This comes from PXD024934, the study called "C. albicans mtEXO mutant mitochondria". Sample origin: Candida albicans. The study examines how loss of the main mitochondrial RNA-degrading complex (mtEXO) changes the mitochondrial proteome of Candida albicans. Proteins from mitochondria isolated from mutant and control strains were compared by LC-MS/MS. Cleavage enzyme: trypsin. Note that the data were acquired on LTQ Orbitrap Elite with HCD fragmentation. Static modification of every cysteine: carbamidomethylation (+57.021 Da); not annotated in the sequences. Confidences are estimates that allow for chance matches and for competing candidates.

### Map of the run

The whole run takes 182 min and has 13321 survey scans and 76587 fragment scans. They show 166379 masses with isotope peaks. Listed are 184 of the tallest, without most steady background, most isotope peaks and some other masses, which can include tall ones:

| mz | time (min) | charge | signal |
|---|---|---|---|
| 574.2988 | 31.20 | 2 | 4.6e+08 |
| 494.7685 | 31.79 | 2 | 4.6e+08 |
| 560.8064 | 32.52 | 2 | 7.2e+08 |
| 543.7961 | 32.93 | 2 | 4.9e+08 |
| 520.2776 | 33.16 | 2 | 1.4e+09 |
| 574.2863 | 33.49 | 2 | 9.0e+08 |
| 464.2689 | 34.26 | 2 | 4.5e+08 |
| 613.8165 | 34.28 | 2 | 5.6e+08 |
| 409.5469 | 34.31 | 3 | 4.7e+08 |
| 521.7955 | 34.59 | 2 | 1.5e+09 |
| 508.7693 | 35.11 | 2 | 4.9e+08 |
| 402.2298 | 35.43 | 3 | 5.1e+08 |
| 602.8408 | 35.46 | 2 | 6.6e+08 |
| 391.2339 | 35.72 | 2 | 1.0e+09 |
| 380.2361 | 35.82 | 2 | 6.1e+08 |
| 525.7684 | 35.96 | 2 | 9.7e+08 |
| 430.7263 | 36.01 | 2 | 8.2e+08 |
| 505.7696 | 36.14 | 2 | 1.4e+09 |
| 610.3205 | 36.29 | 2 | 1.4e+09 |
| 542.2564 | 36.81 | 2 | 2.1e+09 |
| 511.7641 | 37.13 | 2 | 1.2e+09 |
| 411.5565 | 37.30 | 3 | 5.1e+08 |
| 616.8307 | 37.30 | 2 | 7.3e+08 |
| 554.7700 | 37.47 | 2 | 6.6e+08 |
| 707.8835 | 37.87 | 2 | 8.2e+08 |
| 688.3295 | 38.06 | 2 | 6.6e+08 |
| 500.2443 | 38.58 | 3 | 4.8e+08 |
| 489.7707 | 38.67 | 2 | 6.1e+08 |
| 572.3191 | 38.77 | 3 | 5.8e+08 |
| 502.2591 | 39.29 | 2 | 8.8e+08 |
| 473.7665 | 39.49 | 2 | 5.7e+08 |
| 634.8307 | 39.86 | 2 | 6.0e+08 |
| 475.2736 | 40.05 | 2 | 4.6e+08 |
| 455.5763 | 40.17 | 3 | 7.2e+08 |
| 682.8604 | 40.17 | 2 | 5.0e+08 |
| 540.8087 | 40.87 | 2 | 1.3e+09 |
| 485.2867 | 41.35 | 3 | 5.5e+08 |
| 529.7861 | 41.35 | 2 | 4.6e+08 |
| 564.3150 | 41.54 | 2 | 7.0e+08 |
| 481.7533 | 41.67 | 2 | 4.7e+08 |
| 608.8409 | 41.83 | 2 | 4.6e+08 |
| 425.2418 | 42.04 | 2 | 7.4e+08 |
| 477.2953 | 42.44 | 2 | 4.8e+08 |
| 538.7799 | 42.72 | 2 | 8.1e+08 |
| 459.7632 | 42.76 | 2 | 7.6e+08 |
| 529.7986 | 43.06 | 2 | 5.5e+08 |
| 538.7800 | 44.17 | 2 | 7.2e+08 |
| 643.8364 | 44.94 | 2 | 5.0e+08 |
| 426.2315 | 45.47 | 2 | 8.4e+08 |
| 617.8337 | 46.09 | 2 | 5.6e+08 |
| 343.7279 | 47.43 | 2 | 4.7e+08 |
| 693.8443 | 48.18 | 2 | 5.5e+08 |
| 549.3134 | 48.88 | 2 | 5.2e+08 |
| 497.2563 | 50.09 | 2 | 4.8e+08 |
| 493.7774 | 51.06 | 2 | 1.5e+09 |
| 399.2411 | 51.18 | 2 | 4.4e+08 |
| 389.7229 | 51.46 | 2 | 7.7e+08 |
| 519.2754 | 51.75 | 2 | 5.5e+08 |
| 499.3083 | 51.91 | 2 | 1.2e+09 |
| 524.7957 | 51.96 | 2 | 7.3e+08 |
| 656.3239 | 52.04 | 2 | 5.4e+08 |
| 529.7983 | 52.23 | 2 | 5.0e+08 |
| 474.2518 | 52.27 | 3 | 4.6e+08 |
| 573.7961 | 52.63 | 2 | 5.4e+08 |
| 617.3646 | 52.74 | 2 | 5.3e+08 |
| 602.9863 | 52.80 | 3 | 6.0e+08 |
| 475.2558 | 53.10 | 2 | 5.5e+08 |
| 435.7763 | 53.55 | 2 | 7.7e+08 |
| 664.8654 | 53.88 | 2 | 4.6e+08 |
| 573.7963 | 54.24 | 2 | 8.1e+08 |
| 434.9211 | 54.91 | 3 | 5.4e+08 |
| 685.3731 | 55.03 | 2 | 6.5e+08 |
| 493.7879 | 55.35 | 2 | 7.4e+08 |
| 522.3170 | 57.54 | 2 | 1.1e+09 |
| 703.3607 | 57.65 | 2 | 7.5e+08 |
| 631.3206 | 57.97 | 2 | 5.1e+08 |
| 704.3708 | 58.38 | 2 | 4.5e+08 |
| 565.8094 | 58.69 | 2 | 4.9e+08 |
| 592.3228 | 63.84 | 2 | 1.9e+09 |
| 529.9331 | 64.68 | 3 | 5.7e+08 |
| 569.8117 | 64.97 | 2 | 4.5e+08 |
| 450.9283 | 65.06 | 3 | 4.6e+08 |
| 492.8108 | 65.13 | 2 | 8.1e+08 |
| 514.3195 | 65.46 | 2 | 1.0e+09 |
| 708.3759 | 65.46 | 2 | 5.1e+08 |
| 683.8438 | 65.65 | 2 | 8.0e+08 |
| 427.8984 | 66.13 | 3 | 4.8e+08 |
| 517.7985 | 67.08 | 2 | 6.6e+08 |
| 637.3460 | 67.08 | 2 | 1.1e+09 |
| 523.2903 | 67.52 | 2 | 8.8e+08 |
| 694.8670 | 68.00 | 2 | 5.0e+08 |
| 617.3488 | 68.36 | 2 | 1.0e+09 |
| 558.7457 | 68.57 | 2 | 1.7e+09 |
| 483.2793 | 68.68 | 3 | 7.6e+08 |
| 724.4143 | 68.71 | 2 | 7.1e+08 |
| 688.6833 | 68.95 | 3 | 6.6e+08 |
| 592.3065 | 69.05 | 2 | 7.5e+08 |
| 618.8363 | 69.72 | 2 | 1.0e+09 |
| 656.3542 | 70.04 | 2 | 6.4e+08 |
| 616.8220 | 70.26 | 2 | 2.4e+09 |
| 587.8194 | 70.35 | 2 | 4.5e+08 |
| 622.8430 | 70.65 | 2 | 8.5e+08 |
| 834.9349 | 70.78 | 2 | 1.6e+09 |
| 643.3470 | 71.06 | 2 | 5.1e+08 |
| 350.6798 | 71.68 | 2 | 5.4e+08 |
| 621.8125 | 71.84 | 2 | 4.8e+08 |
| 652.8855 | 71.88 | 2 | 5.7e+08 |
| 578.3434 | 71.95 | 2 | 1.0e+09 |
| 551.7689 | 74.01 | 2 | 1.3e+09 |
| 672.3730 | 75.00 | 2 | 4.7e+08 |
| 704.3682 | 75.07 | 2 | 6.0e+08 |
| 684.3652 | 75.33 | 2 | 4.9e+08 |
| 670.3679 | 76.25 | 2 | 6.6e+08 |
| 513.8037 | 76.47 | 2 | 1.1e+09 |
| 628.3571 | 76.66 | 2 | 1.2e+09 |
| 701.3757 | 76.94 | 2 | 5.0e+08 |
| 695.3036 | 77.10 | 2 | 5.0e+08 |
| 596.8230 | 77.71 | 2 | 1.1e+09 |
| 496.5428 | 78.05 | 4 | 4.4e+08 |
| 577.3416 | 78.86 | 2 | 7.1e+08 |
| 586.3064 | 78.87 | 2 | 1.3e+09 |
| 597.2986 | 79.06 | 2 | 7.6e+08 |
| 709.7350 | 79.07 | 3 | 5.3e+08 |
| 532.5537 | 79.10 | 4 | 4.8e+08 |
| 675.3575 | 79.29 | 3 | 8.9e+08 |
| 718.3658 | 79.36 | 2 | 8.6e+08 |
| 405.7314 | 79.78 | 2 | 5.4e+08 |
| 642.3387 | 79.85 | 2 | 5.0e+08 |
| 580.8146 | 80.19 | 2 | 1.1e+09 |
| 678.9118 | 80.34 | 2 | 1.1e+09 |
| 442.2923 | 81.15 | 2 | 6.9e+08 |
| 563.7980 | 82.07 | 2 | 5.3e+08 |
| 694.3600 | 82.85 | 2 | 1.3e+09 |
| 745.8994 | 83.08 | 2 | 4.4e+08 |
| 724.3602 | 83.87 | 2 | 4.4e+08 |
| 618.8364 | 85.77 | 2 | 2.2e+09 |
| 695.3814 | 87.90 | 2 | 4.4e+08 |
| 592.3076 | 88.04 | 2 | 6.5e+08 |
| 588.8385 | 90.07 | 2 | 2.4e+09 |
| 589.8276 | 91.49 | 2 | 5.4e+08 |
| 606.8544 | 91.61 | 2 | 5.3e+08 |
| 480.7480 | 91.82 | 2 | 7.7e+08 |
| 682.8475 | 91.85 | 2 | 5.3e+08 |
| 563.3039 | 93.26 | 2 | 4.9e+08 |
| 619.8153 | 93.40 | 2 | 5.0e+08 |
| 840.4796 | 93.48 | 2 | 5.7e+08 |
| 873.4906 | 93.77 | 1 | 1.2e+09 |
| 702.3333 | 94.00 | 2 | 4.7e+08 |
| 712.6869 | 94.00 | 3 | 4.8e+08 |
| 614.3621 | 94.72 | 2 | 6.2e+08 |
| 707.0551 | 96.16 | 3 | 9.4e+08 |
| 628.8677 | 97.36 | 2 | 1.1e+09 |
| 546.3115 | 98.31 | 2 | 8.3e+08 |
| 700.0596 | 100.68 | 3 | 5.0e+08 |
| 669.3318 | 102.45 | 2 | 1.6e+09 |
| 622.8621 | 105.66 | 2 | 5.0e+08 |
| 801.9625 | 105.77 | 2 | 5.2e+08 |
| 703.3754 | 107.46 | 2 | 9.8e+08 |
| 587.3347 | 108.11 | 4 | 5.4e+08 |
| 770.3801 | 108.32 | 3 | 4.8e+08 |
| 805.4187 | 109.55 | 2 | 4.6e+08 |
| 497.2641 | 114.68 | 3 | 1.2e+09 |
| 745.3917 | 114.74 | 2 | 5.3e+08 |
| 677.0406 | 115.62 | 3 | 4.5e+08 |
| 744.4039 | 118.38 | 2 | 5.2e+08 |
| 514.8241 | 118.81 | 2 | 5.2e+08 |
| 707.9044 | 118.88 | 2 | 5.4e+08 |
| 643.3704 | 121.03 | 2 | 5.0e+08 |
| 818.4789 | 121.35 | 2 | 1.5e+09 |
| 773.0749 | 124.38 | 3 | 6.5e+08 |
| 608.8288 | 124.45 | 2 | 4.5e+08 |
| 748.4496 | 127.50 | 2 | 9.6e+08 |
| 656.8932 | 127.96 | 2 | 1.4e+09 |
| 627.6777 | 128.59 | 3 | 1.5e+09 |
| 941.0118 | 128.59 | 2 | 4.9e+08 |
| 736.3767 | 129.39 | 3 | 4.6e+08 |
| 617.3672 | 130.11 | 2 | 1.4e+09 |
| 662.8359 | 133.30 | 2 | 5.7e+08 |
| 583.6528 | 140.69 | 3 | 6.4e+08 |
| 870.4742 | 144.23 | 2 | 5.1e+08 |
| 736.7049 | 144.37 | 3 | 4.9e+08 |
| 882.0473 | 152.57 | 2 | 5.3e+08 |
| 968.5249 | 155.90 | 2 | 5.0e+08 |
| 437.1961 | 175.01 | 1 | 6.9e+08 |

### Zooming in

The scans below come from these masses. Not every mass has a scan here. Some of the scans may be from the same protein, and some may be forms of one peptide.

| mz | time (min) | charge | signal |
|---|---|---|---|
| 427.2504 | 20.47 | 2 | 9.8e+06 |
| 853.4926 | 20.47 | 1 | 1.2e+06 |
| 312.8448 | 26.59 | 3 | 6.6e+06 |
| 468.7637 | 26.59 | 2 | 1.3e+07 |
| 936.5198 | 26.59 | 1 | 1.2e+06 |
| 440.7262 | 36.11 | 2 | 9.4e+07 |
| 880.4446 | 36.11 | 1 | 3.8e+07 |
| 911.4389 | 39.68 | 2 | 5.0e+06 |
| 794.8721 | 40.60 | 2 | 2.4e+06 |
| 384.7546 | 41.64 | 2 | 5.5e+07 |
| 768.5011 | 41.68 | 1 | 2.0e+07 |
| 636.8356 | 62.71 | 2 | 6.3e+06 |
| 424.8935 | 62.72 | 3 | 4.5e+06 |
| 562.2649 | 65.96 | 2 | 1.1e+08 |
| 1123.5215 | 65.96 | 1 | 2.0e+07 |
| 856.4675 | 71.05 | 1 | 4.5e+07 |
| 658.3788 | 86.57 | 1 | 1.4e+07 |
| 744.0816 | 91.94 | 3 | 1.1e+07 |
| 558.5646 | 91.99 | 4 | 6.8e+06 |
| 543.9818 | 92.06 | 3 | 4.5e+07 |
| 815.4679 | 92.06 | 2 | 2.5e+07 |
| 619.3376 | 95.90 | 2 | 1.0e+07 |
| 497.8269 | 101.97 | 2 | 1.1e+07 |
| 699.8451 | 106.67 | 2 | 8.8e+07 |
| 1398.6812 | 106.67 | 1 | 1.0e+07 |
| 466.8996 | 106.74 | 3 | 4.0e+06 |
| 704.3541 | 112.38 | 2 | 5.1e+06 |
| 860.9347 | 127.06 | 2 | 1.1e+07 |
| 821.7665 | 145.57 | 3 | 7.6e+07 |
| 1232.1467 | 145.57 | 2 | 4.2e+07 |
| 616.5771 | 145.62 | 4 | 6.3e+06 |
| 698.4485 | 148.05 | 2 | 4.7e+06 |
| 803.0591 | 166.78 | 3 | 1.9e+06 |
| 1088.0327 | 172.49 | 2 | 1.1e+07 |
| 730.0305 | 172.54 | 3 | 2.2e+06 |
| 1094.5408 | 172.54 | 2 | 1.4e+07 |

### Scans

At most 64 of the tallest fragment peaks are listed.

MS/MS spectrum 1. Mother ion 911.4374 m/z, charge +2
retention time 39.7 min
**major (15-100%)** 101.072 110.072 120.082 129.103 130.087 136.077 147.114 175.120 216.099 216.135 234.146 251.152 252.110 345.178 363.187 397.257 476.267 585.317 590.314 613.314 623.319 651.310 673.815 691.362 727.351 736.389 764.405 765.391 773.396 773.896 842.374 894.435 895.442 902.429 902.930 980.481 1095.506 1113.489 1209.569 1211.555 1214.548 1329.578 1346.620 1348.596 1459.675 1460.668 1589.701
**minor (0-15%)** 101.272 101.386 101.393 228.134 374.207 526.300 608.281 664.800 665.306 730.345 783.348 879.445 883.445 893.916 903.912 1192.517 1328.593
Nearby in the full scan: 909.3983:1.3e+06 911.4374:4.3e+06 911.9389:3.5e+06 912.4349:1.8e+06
Hits:
#1 FSQLHNDTSTTNIESK, 99%
Source protein: ATP-dependent RNA helicase MRH4, mitochondrial (MRH4, Q59S59)
Peak assignments:
y_2: 234.146
imm. Q: 101.072
y_1-H2O: 129.103
imm. H: 110.072
b_12: 1346.620
y_11: 1209.569
b_12(2+): 673.815
imm. F: 120.082
y_1: 147.114
y_3-H2O: 345.178
y_3: 363.187
b_5: 613.314
a_5: 585.317
internal LH: 251.152
p-NH3(2+): 902.930
y_2-H2O: 216.135
y_1-NH3: 130.087
y_10: 1095.506
b_7: 842.374
b_10-H2O: 1113.489
internal SQ: 216.099
b_13 13C: 1460.668
y_4: 476.267
y_5: 590.314
y_6: 691.362
b_6: 727.351
y_9: 980.481
b_12-NH3: 1329.578
p-H2O(2+): 902.429
b_13: 1459.675
b_11-H2O: 1214.548
internal HN: 252.110
b_13(2+): 730.345
y_11-NH3: 1192.517
y_8: 879.445
b_12-H2O: 1328.593
internal NI: 228.134
y_12-NH3(2+): 665.306
b_12-H2O(2+): 664.800

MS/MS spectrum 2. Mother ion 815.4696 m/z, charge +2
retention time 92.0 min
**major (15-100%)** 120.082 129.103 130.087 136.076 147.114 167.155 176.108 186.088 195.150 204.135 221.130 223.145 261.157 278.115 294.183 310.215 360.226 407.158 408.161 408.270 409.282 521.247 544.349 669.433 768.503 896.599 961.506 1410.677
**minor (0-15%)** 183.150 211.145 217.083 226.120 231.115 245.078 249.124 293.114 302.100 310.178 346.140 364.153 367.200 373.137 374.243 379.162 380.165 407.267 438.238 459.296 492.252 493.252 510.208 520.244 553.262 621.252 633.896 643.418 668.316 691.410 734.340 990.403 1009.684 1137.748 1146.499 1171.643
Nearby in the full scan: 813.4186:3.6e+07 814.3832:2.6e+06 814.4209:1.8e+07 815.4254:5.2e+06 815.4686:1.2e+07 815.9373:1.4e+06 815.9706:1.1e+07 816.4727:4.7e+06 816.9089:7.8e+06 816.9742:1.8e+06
Hits:
#1 FTDEGALKVPLVVGGK, 99%
Source protein: Multifunctional fusion protein (PUT2, Q5AK46)
Peak assignments:
y_3: 261.157
y_1-H2O: 129.103
y_7: 669.433
imm. F: 120.082
y_4: 360.226
y_1: 147.114
y_2: 204.135
y_9: 896.599
y_8: 768.503
y_1-NH3: 130.087
a_2: 221.130
b_9: 961.506
internal VPL: 310.215
internal VPLV: 409.282
b_2: 249.124
y_10: 1009.684
b_3: 364.153
y_5: 459.296
internal PL: 211.145
b_3-H2O: 346.140
b_6: 621.252
internal PL-CO: 183.150
internal DEG: 302.100
y_12: 1137.748
internal DEGA: 373.137
internal DE: 245.078
y_14(2+): 691.410
b_7: 734.340
b_2-H2O: 231.115
b_11: 1171.643
y_13(2+): 633.896
internal TD: 217.083

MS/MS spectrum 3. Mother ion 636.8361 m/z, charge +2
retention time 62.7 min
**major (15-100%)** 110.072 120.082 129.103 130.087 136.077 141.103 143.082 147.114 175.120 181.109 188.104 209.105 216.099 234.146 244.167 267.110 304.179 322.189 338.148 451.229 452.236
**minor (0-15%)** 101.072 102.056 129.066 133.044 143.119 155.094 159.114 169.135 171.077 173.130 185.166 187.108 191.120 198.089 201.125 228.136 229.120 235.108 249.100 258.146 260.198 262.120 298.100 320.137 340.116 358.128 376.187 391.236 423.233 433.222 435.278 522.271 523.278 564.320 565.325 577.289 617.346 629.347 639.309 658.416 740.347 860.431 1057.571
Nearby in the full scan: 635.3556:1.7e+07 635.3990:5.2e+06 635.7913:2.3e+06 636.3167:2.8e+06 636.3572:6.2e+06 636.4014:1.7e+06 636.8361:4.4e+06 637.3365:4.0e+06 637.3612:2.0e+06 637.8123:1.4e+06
Hits:
#1 NTTDVITHFPK, 99%
Source protein: ATP-dependent RNA helicase MRH4, mitochondrial (MRH4, Q59S59)
Peak assignments:
imm. H: 110.072
imm. F: 120.082
y_1-H2O: 129.103
y_1: 147.114
y_1-NH3: 130.087
y_2: 244.167
b_2: 216.099
a_2: 188.104
y_3: 391.236
y_5: 629.347
y_9: 1057.571
b_2-H2O: 198.089

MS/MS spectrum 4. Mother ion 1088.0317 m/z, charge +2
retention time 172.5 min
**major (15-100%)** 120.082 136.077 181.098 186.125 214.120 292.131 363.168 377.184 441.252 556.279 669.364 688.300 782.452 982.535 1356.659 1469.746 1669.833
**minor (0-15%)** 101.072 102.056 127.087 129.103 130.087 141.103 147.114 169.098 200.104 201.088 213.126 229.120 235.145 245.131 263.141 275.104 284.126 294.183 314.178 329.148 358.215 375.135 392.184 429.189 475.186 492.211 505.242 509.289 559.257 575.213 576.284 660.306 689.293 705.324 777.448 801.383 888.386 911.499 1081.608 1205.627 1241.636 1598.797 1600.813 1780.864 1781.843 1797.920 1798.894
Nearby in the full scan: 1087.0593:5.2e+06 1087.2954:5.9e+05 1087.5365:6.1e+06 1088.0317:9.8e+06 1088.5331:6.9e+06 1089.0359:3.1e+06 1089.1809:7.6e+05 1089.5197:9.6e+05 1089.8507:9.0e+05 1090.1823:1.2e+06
Hits:
#1 NVYQAEIDCVAELIDFFK isolated at M+1, 99%
Source protein: Multifunctional fusion protein (PUT2, Q5AK46)
Peak assignments:
imm. Y: 136.077
a_2: 186.125
b_2: 214.120
internal YQ: 292.131
y_4: 556.279
y_11: 1356.659
b_3: 377.184
imm. F: 120.082
y_8: 982.535
y_14: 1669.833
y_3: 441.252
internal YQA: 363.168
y_5: 669.364
y_6: 782.452
b_6-NH3: 688.300
y_12: 1469.746
y_2: 294.183
y_1: 147.114
b_5: 576.284
y_13: 1598.797
internal ID: 229.120
y_1-H2O: 129.103
internal YQAE: 492.211
y_10: 1241.636
y_7: 911.499
internal QA: 200.104
b_6: 705.324
internal QAE: 329.148
b_4: 505.242
internal AE: 201.088
internal VY-CO: 235.145
b_5-NH3: 559.257
y_1-NH3: 130.087
b_7-NH3: 801.383
imm. Q: 101.072
y_15-NH3: 1780.864
internal VY: 263.141
y_9: 1081.608
internal DCV: 375.135
imm. E: 102.056

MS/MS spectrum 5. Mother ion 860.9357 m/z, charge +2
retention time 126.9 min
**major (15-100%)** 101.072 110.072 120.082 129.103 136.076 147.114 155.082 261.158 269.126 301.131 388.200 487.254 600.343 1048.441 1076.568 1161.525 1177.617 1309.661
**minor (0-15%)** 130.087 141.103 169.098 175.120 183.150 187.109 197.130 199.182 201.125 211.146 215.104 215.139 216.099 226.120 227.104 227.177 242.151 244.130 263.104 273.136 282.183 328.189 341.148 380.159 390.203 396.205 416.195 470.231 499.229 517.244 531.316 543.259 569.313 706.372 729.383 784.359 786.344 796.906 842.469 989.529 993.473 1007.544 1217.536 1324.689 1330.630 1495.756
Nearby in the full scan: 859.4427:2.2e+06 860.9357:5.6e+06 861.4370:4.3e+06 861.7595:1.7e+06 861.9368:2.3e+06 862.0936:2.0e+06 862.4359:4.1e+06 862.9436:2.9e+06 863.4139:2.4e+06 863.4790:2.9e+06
Hits:
#1 GAPGNFTSFLELPENK, 99%
Source protein: ATP-dependent RNA helicase MRH4, mitochondrial (MRH4, Q59S59)
Peak assignments:
y_4: 487.254
imm. F: 120.082
internal PGN: 269.126
y_2: 261.158
y_1-H2O: 129.103
y_5: 600.343
y_1: 147.114
internal PG: 155.082
y_10: 1177.617
a_2: 101.072
y_9: 1076.568
y_14(2+): 796.906
y_1-NH3: 130.087
internal PGNF: 416.195
internal AP: 169.098
y_6: 729.383
y_4-NH3: 470.231
internal LP: 211.146
b_3: 226.120
internal PE: 227.104
y_7: 842.469
internal LP-CO: 183.150
internal PEN: 341.148
internal AP-CO: 141.103
y_2-NH3: 244.130
y_3: 390.203
b_5-NH3: 380.159
internal PGNFT: 517.244
y_11: 1324.689
y_8: 989.529
y_13: 1495.756
Probably mixed in: HYLEQDFDLISSQSTLHAGFFK, 3+, precursor 861.76. Ions: b_2 301.131, b_4 543.259, y_5 569.313, y_6 706.372, b_6 786.344, y_9 1007.544, b_8 1048.441, b_9 1161.525, y_12 1309.661

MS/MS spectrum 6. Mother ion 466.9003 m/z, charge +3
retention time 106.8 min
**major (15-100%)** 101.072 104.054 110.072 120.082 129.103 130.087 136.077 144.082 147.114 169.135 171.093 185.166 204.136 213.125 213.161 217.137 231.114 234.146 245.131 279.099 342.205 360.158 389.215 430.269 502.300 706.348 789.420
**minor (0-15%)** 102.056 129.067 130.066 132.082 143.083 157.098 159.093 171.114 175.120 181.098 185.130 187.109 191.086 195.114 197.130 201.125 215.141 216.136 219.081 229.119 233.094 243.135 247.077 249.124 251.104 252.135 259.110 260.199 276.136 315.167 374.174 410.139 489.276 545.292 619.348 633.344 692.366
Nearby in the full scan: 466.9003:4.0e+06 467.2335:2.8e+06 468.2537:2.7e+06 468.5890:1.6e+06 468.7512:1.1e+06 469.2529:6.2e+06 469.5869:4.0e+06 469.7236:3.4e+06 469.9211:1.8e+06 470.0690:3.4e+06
Hits:
#1 YDMLAATMLGQGK, 99%
Source protein: Multifunctional fusion protein (PUT2, Q5AK46)
Peak assignments:
imm. Y: 136.077
y_1-H2O: 129.103
imm. M: 104.054
y_4: 389.215
y_1: 147.114
y_5: 502.300
y_2: 204.136
internal DML: 360.158
y_1-NH3: 130.087
imm. Q: 101.072
b_2: 279.099
b_3: 410.139
y_4(2+): 195.114
y_6: 633.344
y_3-NH3: 315.167
y_2-NH3: 187.109
a_2: 251.104

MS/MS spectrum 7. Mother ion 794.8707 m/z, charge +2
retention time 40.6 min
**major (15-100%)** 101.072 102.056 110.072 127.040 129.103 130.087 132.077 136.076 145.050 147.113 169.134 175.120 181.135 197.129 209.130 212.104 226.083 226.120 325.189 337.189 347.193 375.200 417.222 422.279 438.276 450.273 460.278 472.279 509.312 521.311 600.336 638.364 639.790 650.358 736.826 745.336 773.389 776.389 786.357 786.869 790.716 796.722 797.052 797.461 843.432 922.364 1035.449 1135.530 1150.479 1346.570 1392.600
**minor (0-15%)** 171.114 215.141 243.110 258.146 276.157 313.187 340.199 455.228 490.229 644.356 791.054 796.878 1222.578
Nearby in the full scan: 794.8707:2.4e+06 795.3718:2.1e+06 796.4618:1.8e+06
Hits:
#1 VPNKDLEGMDDAER, 99%
Source protein: ATP-dependent RNA helicase MRH4, mitochondrial (MRH4, Q59S59)
Peak assignments:
y_13(2+): 745.336
y_1: 175.120
y_10: 1150.479
y_9: 1035.449
p-NH3(2+): 786.357
y_8: 922.364
b_6-NH3: 650.358
a_2: 169.134
y_3: 375.200
y_13-NH3(2+): 736.826
b_2: 197.129
imm. E: 102.056
y_11(2+): 639.790
internal PNK: 340.199
internal PNKD: 455.228
y_4: 490.229

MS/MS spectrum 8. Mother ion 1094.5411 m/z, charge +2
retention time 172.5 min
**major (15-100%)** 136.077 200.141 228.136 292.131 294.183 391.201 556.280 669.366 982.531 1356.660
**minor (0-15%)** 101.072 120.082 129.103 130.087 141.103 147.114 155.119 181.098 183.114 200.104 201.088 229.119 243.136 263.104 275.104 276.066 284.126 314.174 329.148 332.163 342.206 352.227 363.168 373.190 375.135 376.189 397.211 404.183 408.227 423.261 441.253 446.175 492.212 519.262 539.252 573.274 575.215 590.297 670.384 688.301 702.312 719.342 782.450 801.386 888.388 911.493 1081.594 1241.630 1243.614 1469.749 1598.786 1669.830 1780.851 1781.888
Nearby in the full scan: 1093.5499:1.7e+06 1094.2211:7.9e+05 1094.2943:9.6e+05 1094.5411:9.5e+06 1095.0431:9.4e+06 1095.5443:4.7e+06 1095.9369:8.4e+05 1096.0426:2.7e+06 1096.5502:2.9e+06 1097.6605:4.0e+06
Hits:
#1 NIYQAEIDCVAELIDFFK, 99%
Source protein: a variant or close relative of Multifunctional fusion protein (PUT2, Q5AK46)
Peak assignments:
a_2: 200.141
b_2: 228.136
imm. Y: 136.077
internal YQ: 292.131
b_3: 391.201
y_4: 556.280
y_11: 1356.660
y_8: 982.531
y_2: 294.183
y_5: 669.366
y_14: 1669.830
y_6: 782.450
internal YQA: 363.168
y_12: 1469.749
imm. F: 120.082
y_3: 441.253
y_13: 1598.786
b_5: 590.297
y_1: 147.114
y_7: 911.493
y_10: 1241.630
b_6: 719.342
internal YQAE: 492.212
internal QAE: 329.148
b_5-NH3: 573.274
y_1-H2O: 129.103
internal AE: 201.088
internal QA: 200.104
b_4: 519.262
y_9: 1081.594
y_1-NH3: 130.087
internal LID: 342.206
internal AEI: 314.174
internal IDF: 376.189
y_15-NH3: 1780.851
internal ID: 229.119
internal EI: 243.136
internal DF: 263.104
y_4-NH3: 539.252
internal DCV: 375.135
internal DC: 276.066
imm. Q: 101.072
b_3-H2O: 373.190
internal DCVA: 446.175
b_6-NH3: 702.312

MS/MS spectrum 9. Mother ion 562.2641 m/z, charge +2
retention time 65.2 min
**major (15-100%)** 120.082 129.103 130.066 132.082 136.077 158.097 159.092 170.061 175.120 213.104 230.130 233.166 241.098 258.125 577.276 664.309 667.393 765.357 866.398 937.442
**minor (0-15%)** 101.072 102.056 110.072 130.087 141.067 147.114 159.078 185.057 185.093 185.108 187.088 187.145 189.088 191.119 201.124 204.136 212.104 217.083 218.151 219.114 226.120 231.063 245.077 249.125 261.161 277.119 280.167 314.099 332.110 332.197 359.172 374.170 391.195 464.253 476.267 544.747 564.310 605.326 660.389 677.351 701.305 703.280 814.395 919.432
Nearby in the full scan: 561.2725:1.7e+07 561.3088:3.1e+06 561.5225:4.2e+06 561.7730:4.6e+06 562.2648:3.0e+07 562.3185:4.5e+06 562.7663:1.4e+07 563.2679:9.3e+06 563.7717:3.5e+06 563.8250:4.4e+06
Hits:
#1 WATTSWTDR, 99%
Source protein: Multifunctional fusion protein (PUT2, Q5AK46)
Peak assignments:
imm. W: 159.092
y_7: 866.398
y_1: 175.120
y_8: 937.442
a_2: 230.130
y_6: 765.357
y_5: 664.309
b_2: 258.125
y_4: 577.276
y_3: 391.195
y_8-H2O: 919.432
b_3: 359.172
y_3-NH3: 374.170

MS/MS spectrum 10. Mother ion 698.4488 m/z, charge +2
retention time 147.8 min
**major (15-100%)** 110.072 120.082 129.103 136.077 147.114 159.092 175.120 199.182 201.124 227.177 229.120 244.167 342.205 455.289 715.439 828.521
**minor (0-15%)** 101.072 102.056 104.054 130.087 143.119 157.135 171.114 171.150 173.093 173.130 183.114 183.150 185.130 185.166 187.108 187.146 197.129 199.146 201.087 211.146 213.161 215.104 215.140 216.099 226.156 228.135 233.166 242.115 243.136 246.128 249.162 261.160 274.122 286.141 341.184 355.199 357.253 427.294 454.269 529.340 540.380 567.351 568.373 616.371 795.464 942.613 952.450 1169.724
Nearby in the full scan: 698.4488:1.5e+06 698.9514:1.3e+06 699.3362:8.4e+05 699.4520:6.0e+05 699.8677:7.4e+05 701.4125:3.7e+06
Hits:
#1 LLDLILVSATIPK, 99%
Source protein: ATP-dependent RNA helicase MRH4, mitochondrial (MRH4, Q59S59)
Peak assignments:
b_3: 342.205
y_2: 244.167
a_2: 199.182
y_1-H2O: 129.103
b_2: 227.177
b_4: 455.289
y_1: 147.114
y_8: 828.521
y_7: 715.439
y_1-NH3: 130.087
a_4: 427.294
y_6: 616.371
b_5: 568.373
y_2-H2O: 226.156
a_5: 540.380
y_11: 1169.724
y_5: 529.340
y_3: 357.253

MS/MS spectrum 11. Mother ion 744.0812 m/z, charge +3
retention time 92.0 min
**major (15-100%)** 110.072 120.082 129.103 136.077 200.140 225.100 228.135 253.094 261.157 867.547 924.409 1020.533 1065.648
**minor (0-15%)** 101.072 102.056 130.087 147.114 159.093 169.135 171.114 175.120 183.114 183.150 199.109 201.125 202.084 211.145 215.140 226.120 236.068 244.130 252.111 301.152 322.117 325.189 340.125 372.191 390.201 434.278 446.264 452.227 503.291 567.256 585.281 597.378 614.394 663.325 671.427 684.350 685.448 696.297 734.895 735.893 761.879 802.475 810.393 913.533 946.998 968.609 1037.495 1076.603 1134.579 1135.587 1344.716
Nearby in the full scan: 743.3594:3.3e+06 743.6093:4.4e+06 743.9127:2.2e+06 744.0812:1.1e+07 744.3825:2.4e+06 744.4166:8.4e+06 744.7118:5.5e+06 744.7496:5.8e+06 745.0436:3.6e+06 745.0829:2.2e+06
Hits:
#1 HSNIDEIDIKPTPVQIAAIR, 99%
Source protein: ATP-dependent RNA helicase MRH4, mitochondrial (MRH4, Q59S59)
Peak assignments:
imm. H: 110.072
y_10: 1065.648
y_8: 867.547
b_8: 924.409
b_2: 225.100
y_1: 175.120
b_6: 696.297
internal PVQ: 325.189
b_9: 1037.495
y_6: 671.427
y_8(2+): 434.278
b_3-NH3: 322.117
b_5: 567.256
b_4: 452.227
imm. E: 102.056
y_11(2+): 597.378
imm. Q: 101.072

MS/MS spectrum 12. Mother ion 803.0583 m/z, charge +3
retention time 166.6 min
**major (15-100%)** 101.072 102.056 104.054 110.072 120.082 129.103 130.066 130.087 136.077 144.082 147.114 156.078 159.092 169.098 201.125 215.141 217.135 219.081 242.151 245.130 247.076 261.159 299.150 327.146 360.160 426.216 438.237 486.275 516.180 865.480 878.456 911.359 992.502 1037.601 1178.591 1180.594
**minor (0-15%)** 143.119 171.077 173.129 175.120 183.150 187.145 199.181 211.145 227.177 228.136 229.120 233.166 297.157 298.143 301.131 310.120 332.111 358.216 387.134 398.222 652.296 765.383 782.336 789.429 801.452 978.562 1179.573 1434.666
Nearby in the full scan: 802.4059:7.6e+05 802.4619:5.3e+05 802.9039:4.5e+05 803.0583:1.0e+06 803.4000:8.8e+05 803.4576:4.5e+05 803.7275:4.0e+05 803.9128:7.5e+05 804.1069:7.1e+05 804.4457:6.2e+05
Hits:
#1 DMLQPFLQPAELIENDDFGSK, 90%
Source protein: ATP-dependent RNA helicase MRH4, mitochondrial (MRH4, Q59S59)
Peak assignments:
imm. F: 120.082
b_2: 247.076
a_2: 219.081
y_1: 147.114
imm. E: 102.056
imm. Q: 101.072
y_1-H2O: 129.103
internal LQPF: 486.275
b_3: 360.160
imm. M: 104.054
y_1-NH3: 130.087
y_4: 438.237
y_7: 782.336
y_13: 1434.666
internal PAE: 298.143
internal QPA: 297.157
internal PFL: 358.216

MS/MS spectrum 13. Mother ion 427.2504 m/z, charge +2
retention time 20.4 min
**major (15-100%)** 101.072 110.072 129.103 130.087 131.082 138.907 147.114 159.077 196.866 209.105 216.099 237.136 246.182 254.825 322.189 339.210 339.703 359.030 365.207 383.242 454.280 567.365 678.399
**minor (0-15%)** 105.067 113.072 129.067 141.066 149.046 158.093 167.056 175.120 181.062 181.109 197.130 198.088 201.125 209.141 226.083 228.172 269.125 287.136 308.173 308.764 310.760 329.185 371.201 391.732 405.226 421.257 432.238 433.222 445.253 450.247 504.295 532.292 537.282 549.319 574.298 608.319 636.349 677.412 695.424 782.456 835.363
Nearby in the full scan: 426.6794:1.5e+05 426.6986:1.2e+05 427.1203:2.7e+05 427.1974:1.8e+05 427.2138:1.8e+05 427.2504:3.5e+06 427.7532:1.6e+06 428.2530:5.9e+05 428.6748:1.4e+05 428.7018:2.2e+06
Hits:
#1 ASQLAHVK, 99%
Source protein: Multifunctional fusion protein (PUT2, Q5AK46)
Peak assignments:
imm. Q: 101.072
imm. H: 110.072
y_5: 567.365
y_4: 454.280
a_2: 131.082
y_1-H2O: 129.103
y_1: 147.114
internal LAH: 322.189
y_6-NH3(2+): 339.703
y_6-NH3: 678.399
y_3: 383.242
b_2: 159.077
y_2: 246.182
y_1-NH3: 130.087
internal AHV: 308.173
y_6: 695.424
b_3-H2O: 269.125
y_7: 782.456
internal LAHV: 421.257
b_2-H2O: 141.066
y_7(2+): 391.732
b_3: 287.136
internal QLAH: 450.247
b_6: 608.319
internal SQL: 329.185
y_2-H2O: 228.172

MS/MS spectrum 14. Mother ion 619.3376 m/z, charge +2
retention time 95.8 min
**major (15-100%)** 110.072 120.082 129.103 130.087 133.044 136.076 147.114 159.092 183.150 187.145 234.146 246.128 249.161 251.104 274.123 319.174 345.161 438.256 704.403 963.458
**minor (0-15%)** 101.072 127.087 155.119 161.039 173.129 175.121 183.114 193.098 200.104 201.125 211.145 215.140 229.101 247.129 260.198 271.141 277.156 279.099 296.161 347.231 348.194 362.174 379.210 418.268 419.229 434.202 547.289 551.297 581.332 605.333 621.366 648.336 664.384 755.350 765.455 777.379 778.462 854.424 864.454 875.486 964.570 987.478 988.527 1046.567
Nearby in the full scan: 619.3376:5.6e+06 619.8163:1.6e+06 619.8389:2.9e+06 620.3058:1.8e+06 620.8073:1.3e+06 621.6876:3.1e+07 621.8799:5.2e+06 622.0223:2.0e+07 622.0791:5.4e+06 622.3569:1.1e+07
Hits:
#1 CLAQALYAISK, 99%
Source protein: ATP-dependent RNA helicase MRH4, mitochondrial (MRH4, Q59S59)
Peak assignments:
a_2: 246.128
imm. Y: 136.076
y_1-H2O: 129.103
b_2: 274.123
y_1: 147.114
a_1: 133.044
y_8-H2O(2+): 438.256
y_1-NH3: 130.087
y_2: 234.146
b_3: 345.161
internal ALY: 348.194
y_4: 418.268
y_7: 765.455
imm. Q: 101.072
y_5: 581.332
internal ALYA: 419.229
internal AQA: 271.141
y_3: 347.231

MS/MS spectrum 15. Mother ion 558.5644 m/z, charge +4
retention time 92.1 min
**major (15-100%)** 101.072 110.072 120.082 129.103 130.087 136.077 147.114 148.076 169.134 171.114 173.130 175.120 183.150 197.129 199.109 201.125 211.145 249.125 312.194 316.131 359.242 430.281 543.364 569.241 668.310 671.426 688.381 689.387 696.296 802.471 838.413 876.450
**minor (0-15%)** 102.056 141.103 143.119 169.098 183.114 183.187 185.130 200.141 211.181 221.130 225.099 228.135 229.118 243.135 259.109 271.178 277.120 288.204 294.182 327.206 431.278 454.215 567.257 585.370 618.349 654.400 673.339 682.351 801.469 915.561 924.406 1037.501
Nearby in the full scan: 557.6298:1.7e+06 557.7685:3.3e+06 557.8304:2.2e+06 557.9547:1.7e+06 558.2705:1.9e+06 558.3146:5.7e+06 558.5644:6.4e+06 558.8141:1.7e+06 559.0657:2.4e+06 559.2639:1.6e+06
Hits:
#1 HSNIDEIDIKPTPVQIAAIR isolated at M+1, 99%
Source protein: ATP-dependent RNA helicase MRH4, mitochondrial (MRH4, Q59S59)
Peak assignments:
y_4: 430.281
imm. H: 110.072
y_5: 543.364
y_1: 175.120
imm. Q: 101.072
y_6: 671.426
b_6: 696.296
y_3: 359.242
b_9: 1037.501
b_12(2+): 682.351
b_8: 924.406
internal KPT: 327.206
imm. E: 102.056
b_5: 567.257
b_2: 225.099
y_6-NH3: 654.400
y_2: 288.204
y_2-NH3: 271.178
b_12-H2O(2+): 673.339

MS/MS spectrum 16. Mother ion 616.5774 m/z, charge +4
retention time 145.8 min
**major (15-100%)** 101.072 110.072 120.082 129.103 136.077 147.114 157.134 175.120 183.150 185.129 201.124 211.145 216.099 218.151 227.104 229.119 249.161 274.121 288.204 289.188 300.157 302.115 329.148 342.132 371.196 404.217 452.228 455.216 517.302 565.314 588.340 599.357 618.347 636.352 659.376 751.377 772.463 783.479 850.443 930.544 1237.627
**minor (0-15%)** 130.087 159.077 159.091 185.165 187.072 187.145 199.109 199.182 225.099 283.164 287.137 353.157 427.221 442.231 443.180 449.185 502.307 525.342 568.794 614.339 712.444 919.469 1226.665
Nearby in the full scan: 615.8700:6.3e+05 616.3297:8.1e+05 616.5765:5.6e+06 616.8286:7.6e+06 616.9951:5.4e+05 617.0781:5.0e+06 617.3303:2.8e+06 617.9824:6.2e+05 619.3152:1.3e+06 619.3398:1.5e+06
Hits:
#1 HSQVLADVSQATPEDIIAAIDAAK, 99%
Source protein: Multifunctional fusion protein (PUT2, Q5AK46)
Peak assignments:
y_7: 659.376
internal PED: 342.132
b_7: 751.377
y_6: 588.340
b_4: 452.228
y_8: 772.463
b_5: 565.314
internal SQ: 216.099
y_1-H2O: 129.103
y_1: 147.114
b_8: 850.443
imm. H: 110.072
y_4: 404.217
y_5: 517.302
y_3: 289.188
internal PEDI: 455.216
internal PE: 227.104
b_6-H2O: 618.347
y_2-NH3: 201.124
y_2: 218.151
internal LAD: 300.157
b_6: 636.352
internal LA-CO: 157.134
b_12: 1237.627
imm. Q: 101.072
internal AAID: 371.196
internal DI: 229.119
internal LA: 185.129
internal AD: 187.072
internal TP: 199.109
b_3: 353.157
internal TPED: 443.180
y_1-NH3: 130.087
y_12: 1226.665
b_2: 225.099
b_5(2+): 283.164
internal AD-CO: 159.077
internal SQA: 287.137
b_9-H2O: 919.469
b_11(2+): 568.794

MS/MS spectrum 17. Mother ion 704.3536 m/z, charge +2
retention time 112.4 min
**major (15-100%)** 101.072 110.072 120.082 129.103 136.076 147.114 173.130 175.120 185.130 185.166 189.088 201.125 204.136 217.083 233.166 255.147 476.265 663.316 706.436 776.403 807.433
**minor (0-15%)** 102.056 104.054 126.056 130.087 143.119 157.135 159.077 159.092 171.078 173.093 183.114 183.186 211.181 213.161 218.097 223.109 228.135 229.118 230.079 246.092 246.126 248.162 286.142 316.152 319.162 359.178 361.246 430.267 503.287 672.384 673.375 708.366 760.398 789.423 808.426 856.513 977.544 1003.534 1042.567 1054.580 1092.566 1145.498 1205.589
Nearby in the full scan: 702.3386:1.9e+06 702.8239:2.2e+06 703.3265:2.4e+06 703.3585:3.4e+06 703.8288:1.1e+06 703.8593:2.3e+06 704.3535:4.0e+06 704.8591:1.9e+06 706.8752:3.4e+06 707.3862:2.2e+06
Hits:
#1 SEVDGIVESMITK, 90%
Source protein: ATP-dependent RNA helicase MRH4, mitochondrial (MRH4, Q59S59)
Peak assignments:
b_2: 217.083
y_1-H2O: 129.103
a_2: 189.088
y_1: 147.114
y_7: 807.433
y_10: 1092.566
y_1-NH3: 130.087
y_2: 248.162
y_7-H2O: 789.423
y_6: 708.366
imm. E: 102.056
b_3: 316.152
imm. M: 104.054
y_9: 977.544
y_3: 361.246
Probably mixed in: SLSDGGLLCALDGK, 2+, precursor 703.36. Ions: b_2 201.125, y_2 204.136, y_3 319.162, y_5 503.287, y_6 663.316, y_7 776.403, y_10 1003.534, y_12 1205.589

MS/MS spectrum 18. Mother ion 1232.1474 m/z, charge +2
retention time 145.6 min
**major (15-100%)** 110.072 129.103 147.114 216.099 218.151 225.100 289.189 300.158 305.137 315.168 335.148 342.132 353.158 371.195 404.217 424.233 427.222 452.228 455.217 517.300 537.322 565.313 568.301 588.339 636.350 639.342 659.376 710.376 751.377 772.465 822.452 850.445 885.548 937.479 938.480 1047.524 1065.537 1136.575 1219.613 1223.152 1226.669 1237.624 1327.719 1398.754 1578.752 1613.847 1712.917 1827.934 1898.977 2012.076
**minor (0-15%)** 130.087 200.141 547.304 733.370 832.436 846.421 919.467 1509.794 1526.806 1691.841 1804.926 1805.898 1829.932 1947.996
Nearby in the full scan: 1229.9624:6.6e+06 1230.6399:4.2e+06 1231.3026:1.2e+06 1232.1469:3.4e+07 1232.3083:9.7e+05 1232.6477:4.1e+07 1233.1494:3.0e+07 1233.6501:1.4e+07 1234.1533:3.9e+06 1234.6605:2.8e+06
Same neutral mass as scan 16, at another charge and at about the same time. Shared peaks include scan 16's y_2, y_3, y_4, y_5, y_6, y_7, y_8 and y_12.
Hits:
#1 HSQVLADVSQATPEDIIAAIDAAK, 99%
Source protein: Multifunctional fusion protein (PUT2, Q5AK46)
Peak assignments:
b_4: 452.228
imm. H: 110.072
y_12: 1226.669
b_7: 751.377
b_12: 1237.624
b_8: 850.445
b_5: 565.313
b_2: 225.100
y_7: 659.376
b_3: 353.158
b_6: 636.350
y_4: 404.217
y_16: 1613.847
y_3: 289.189
internal PED: 342.132
b_11: 1136.575
y_6: 588.339
y_13: 1327.719
y_5: 517.300
b_12-H2O: 1219.613
a_4: 424.233
internal PEDI: 455.217
b_18(2+): 938.480
b_10: 1065.537
y_8: 772.465
y_1: 147.114
p-H2O(2+): 1223.152
b_3-H2O: 335.148
y_14: 1398.754
y_9: 885.548
y_2: 218.151
y_19: 1898.977
b_9: 937.479
internal SQ: 216.099
y_17: 1712.917
y_18: 1827.934
internal SQV: 315.168
internal PEDII: 568.301
y_1-H2O: 129.103
y_20: 2012.076
b_15: 1578.752
internal PEDIIA: 639.342
a_8: 822.452
b_10-H2O: 1047.524
internal AAID: 371.195
internal LAD: 300.158
b_8-H2O: 832.436
b_16(2+): 846.421
b_7-H2O: 733.370
b_9-H2O: 919.467
y_1-NH3: 130.087
b_5-H2O: 547.304
y_2-H2O: 200.141
b_16: 1691.841
b_17: 1804.926
y_15-NH3: 1509.794
y_15: 1526.806

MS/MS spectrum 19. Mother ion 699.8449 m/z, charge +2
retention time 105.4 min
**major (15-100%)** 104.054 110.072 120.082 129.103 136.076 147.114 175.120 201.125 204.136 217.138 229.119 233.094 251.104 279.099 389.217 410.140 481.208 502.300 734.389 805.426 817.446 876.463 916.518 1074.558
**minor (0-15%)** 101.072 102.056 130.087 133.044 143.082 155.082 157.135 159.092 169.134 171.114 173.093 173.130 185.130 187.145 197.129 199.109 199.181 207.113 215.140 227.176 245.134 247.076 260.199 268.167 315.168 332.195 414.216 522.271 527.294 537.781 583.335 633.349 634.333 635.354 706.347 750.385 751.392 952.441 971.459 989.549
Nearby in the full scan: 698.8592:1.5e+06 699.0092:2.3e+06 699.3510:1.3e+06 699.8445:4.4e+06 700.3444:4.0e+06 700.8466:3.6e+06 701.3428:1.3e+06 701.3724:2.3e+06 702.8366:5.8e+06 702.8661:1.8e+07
The same neutral mass as scan 6, at another charge. The peaks in common include that scan's b_2, b_3, y_1, y_2, y_4 and y_5.
Hits:
#1 YDMLAATMLGQGK, 99%
Source protein: Multifunctional fusion protein (PUT2, Q5AK46)
Peak assignments:
imm. Y: 136.076
b_2: 279.099
imm. M: 104.054
y_9: 876.463
y_1-H2O: 129.103
y_4: 389.217
y_8: 805.426
y_1: 147.114
a_2: 251.104
b_3: 410.140
y_5: 502.300
y_7: 734.389
internal ML-CO: 217.138
y_2: 204.136
internal TM: 233.094
y_1-NH3: 130.087
internal ML: 245.134
internal LG: 171.114
imm. Q: 101.072
y_10: 989.549
internal AT-H2O: 155.082
internal DM: 247.076
y_3-NH3: 315.168
internal LA-CO: 157.135
y_3: 332.195
internal AA: 143.082
internal LA: 185.130
internal AT: 173.093

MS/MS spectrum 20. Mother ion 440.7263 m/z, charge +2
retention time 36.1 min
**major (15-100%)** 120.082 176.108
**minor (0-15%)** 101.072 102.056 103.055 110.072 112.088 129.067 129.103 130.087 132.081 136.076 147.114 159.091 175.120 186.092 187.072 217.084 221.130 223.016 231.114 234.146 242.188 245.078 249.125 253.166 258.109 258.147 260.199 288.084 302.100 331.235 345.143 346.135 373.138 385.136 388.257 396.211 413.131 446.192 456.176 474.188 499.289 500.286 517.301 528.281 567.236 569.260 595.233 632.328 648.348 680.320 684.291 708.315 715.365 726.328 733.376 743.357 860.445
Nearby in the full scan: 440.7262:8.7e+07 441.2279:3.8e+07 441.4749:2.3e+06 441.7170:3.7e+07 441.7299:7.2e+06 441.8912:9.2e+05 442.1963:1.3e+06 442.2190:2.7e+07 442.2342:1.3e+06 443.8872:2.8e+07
Relative to scan 2, the neutral mass is about 749.49 Da lighter. Recurring here: that scan's b_2 and y_1. Shifted by that mass: scan 2's y_10 to 260.199 (y_2 here), y_12 to 388.257 (y_4 here).
Hits:
#1 FTDEGALK, 99%
Source protein: Multifunctional fusion protein (PUT2, Q5AK46)
Peak assignments:
imm. F: 120.082
a_2: 221.130
y_7: 733.376
y_6: 632.328
y_1: 147.114
y_2: 260.199
y_1-H2O: 129.103
y_5: 517.301
internal DEGA: 373.138
internal DEG: 302.100
y_4: 388.257
y_1-NH3: 130.087
internal TD: 217.084
internal DE: 245.078
internal EGA: 258.109
y_3: 331.235
b_2: 249.125
imm. E: 102.056
y_5-H2O: 499.289
y_7-H2O: 715.365
internal EG: 187.072
y_2-H2O: 242.188
internal GA: 129.067
b_2-H2O: 231.114
internal GA-CO: 101.072

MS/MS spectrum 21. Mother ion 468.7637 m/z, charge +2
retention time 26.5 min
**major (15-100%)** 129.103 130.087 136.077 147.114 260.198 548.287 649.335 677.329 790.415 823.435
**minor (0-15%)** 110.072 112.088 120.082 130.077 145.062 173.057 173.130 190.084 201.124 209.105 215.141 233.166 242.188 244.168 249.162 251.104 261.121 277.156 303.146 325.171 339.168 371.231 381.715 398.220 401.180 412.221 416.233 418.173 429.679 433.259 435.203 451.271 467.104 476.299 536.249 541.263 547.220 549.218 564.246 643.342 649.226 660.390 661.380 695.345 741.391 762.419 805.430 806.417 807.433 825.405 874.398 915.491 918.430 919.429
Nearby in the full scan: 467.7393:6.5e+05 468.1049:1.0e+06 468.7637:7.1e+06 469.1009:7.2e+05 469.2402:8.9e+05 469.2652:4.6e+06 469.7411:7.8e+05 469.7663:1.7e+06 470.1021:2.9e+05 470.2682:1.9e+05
Hits:
#1 IYRDEIK, 99%
Source protein: Multifunctional fusion protein (PUT2, Q5AK46)
Peak assignments:
b_5: 677.329
y_1: 147.114
y_1-NH3: 130.087
y_1-H2O: 129.103
a_5: 649.335
b_4: 548.287
imm. Y: 136.077
y_2: 260.198
y_6: 823.435
b_6: 790.415
a_6: 762.419
a_2: 249.162
internal YRDE: 564.246
y_6-NH3: 806.417
b_3: 433.259
y_6-H2O: 805.430
b_5(2+): 339.168
b_2: 277.156
y_2-H2O: 242.188
y_3-H2O: 371.231
imm. R-NH3: 112.088
y_6(2+): 412.221
y_5-NH3: 643.342
b_3-NH3: 416.233
internal YRD: 435.203
internal RDE: 401.180

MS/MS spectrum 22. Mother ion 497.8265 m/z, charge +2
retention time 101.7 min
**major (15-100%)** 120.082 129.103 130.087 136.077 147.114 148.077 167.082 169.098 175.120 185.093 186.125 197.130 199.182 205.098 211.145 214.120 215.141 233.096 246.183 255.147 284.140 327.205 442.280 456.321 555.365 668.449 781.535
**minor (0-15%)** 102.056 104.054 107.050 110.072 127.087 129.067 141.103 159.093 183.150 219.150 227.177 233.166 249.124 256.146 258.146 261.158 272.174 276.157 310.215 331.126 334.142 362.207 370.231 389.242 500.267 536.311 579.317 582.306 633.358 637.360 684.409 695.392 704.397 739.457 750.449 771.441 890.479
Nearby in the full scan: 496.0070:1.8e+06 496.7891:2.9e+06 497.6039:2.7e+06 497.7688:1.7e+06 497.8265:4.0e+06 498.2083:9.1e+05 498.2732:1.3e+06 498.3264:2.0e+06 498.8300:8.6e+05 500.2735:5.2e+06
Hits:
#1 NVILLGLPR, 99%
Source protein: ATP-dependent RNA helicase MRH4, mitochondrial (MRH4, Q59S59)
Peak assignments:
a_2: 186.125
b_2: 214.120
y_7: 781.535
y_6: 668.449
y_5: 555.365
y_4: 442.280
y_2-NH3: 255.147
b_3: 327.205
y_1: 175.120
y_2: 272.174

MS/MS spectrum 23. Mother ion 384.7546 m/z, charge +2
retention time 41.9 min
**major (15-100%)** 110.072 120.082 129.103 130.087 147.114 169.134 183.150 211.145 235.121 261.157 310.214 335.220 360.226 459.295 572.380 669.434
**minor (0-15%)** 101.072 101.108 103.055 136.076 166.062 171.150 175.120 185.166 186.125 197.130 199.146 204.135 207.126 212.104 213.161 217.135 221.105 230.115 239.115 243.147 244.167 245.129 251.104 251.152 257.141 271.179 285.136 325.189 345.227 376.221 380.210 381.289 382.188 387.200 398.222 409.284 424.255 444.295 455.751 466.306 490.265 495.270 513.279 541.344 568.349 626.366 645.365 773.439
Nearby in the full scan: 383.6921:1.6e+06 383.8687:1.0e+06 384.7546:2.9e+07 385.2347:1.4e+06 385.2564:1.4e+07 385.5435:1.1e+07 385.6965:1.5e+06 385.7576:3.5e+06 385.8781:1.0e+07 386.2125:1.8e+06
Compared with scan 2, this peptide measures about 861.43 Da lighter. The peaks in common include scan 2's y_1, y_2, y_3, y_4, y_5 and y_7. Moved by the same mass: that scan's b_11 to 310.214 (b_3 here).
Hits:
#1 VPLVVGGK, 99%
Source protein: Multifunctional fusion protein (PUT2, Q5AK46)
Peak assignments:
y_7(2+): 335.220
y_5: 459.295
internal PL-CO: 183.150
y_6: 572.380
y_4: 360.226
y_3: 261.157
internal PL: 211.145
y_1-H2O: 129.103
y_7: 669.434
b_3: 310.214
y_1: 147.114
a_2: 169.134
y_1-NH3: 130.087
b_2: 197.130
y_2: 204.135
internal VV-CO: 171.150
internal LV: 213.161
internal LV-CO: 185.166
b_4: 409.284
internal VV: 199.146
y_2-H2O: 186.125
a_4: 381.289
y_3-H2O: 243.147
internal PLVVG: 466.306
imm. K: 101.108
Probably mixed in: FPHFIHTQK, 3+, precursor 385.54. Ions: b_2 245.129, y_3 376.221, b_3 382.188, y_4 513.279, y_5 626.366, y_6 773.439

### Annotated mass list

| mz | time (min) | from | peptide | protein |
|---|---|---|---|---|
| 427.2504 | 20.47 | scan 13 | ASQLAHVK | PUT2 |
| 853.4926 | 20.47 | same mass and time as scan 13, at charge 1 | ASQLAHVK | PUT2 |
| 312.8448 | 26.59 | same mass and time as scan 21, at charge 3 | IYRDEIK | PUT2 |
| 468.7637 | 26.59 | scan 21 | IYRDEIK | PUT2 |
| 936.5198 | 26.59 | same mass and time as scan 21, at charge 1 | IYRDEIK | PUT2 |
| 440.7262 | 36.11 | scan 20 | FTDEGALK | PUT2 |
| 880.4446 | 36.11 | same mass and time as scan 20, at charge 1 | FTDEGALK | PUT2 |
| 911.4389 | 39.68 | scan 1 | FSQLHNDTSTTNIESK | MRH4 |
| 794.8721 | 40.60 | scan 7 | VPNKDLEGMDDAER | MRH4 |
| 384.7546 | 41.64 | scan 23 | VPLVVGGK | PUT2 |
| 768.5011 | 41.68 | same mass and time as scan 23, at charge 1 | VPLVVGGK | PUT2 |
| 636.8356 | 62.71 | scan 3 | NTTDVITHFPK | MRH4 |
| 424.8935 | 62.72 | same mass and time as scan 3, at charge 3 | NTTDVITHFPK | MRH4 |
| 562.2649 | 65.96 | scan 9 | WATTSWTDR | PUT2 |
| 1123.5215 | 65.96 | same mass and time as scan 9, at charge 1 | WATTSWTDR | PUT2 |
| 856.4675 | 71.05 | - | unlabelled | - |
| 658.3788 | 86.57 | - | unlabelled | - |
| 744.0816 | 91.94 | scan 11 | HSNIDEIDIKPTPVQIAAIR | MRH4 |
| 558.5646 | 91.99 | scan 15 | HSNIDEIDIKPTPVQIAAIR isolated at M+1 | MRH4 |
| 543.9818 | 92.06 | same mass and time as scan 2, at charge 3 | FTDEGALKVPLVVGGK | PUT2 |
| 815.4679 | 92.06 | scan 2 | FTDEGALKVPLVVGGK | PUT2 |
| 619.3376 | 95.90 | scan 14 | CLAQALYAISK | MRH4 |
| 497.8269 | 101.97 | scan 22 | NVILLGLPR | MRH4 |
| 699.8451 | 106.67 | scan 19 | YDMLAATMLGQGK | PUT2 |
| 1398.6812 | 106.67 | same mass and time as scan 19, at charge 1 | YDMLAATMLGQGK | PUT2 |
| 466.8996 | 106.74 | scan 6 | YDMLAATMLGQGK | PUT2 |
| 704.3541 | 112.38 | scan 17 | SEVDGIVESMITK | MRH4 |
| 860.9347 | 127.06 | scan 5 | GAPGNFTSFLELPENK | MRH4 |
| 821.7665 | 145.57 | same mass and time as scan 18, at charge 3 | HSQVLADVSQATPEDIIAAIDAAK | PUT2 |
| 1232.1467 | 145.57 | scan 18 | HSQVLADVSQATPEDIIAAIDAAK | PUT2 |
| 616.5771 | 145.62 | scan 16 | HSQVLADVSQATPEDIIAAIDAAK | PUT2 |
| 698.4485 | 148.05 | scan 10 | LLDLILVSATIPK | MRH4 |
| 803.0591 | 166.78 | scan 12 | DMLQPFLQPAELIENDDFGSK | MRH4 |
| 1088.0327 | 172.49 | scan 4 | NVYQAEIDCVAELIDFFK isolated at M+1 | PUT2 |
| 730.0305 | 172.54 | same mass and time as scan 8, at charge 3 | NIYQAEIDCVAELIDFFK | a variant or close relative of PUT2 |
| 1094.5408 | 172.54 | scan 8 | NIYQAEIDCVAELIDFFK | a variant or close relative of PUT2 |

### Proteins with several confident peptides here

- Scans 1, 3, 5, 7, 10, 11, 12, 14, 15, 17 and 22: 10 peptides of ATP-dependent RNA helicase MRH4, mitochondrial (MRH4, Q59S59). These scans cover residues 47-62, 94-113, 123-136, 231-246, 322-345, 395-405, 424-436, 458-478 and 499-507 of its 555 residues.
- Scans 2, 4, 6, 8, 9, 13, 16, 18, 19, 20, 21 and 23: 10 peptides of Multifunctional fusion protein (PUT2, Q5AK46) or of its close relatives.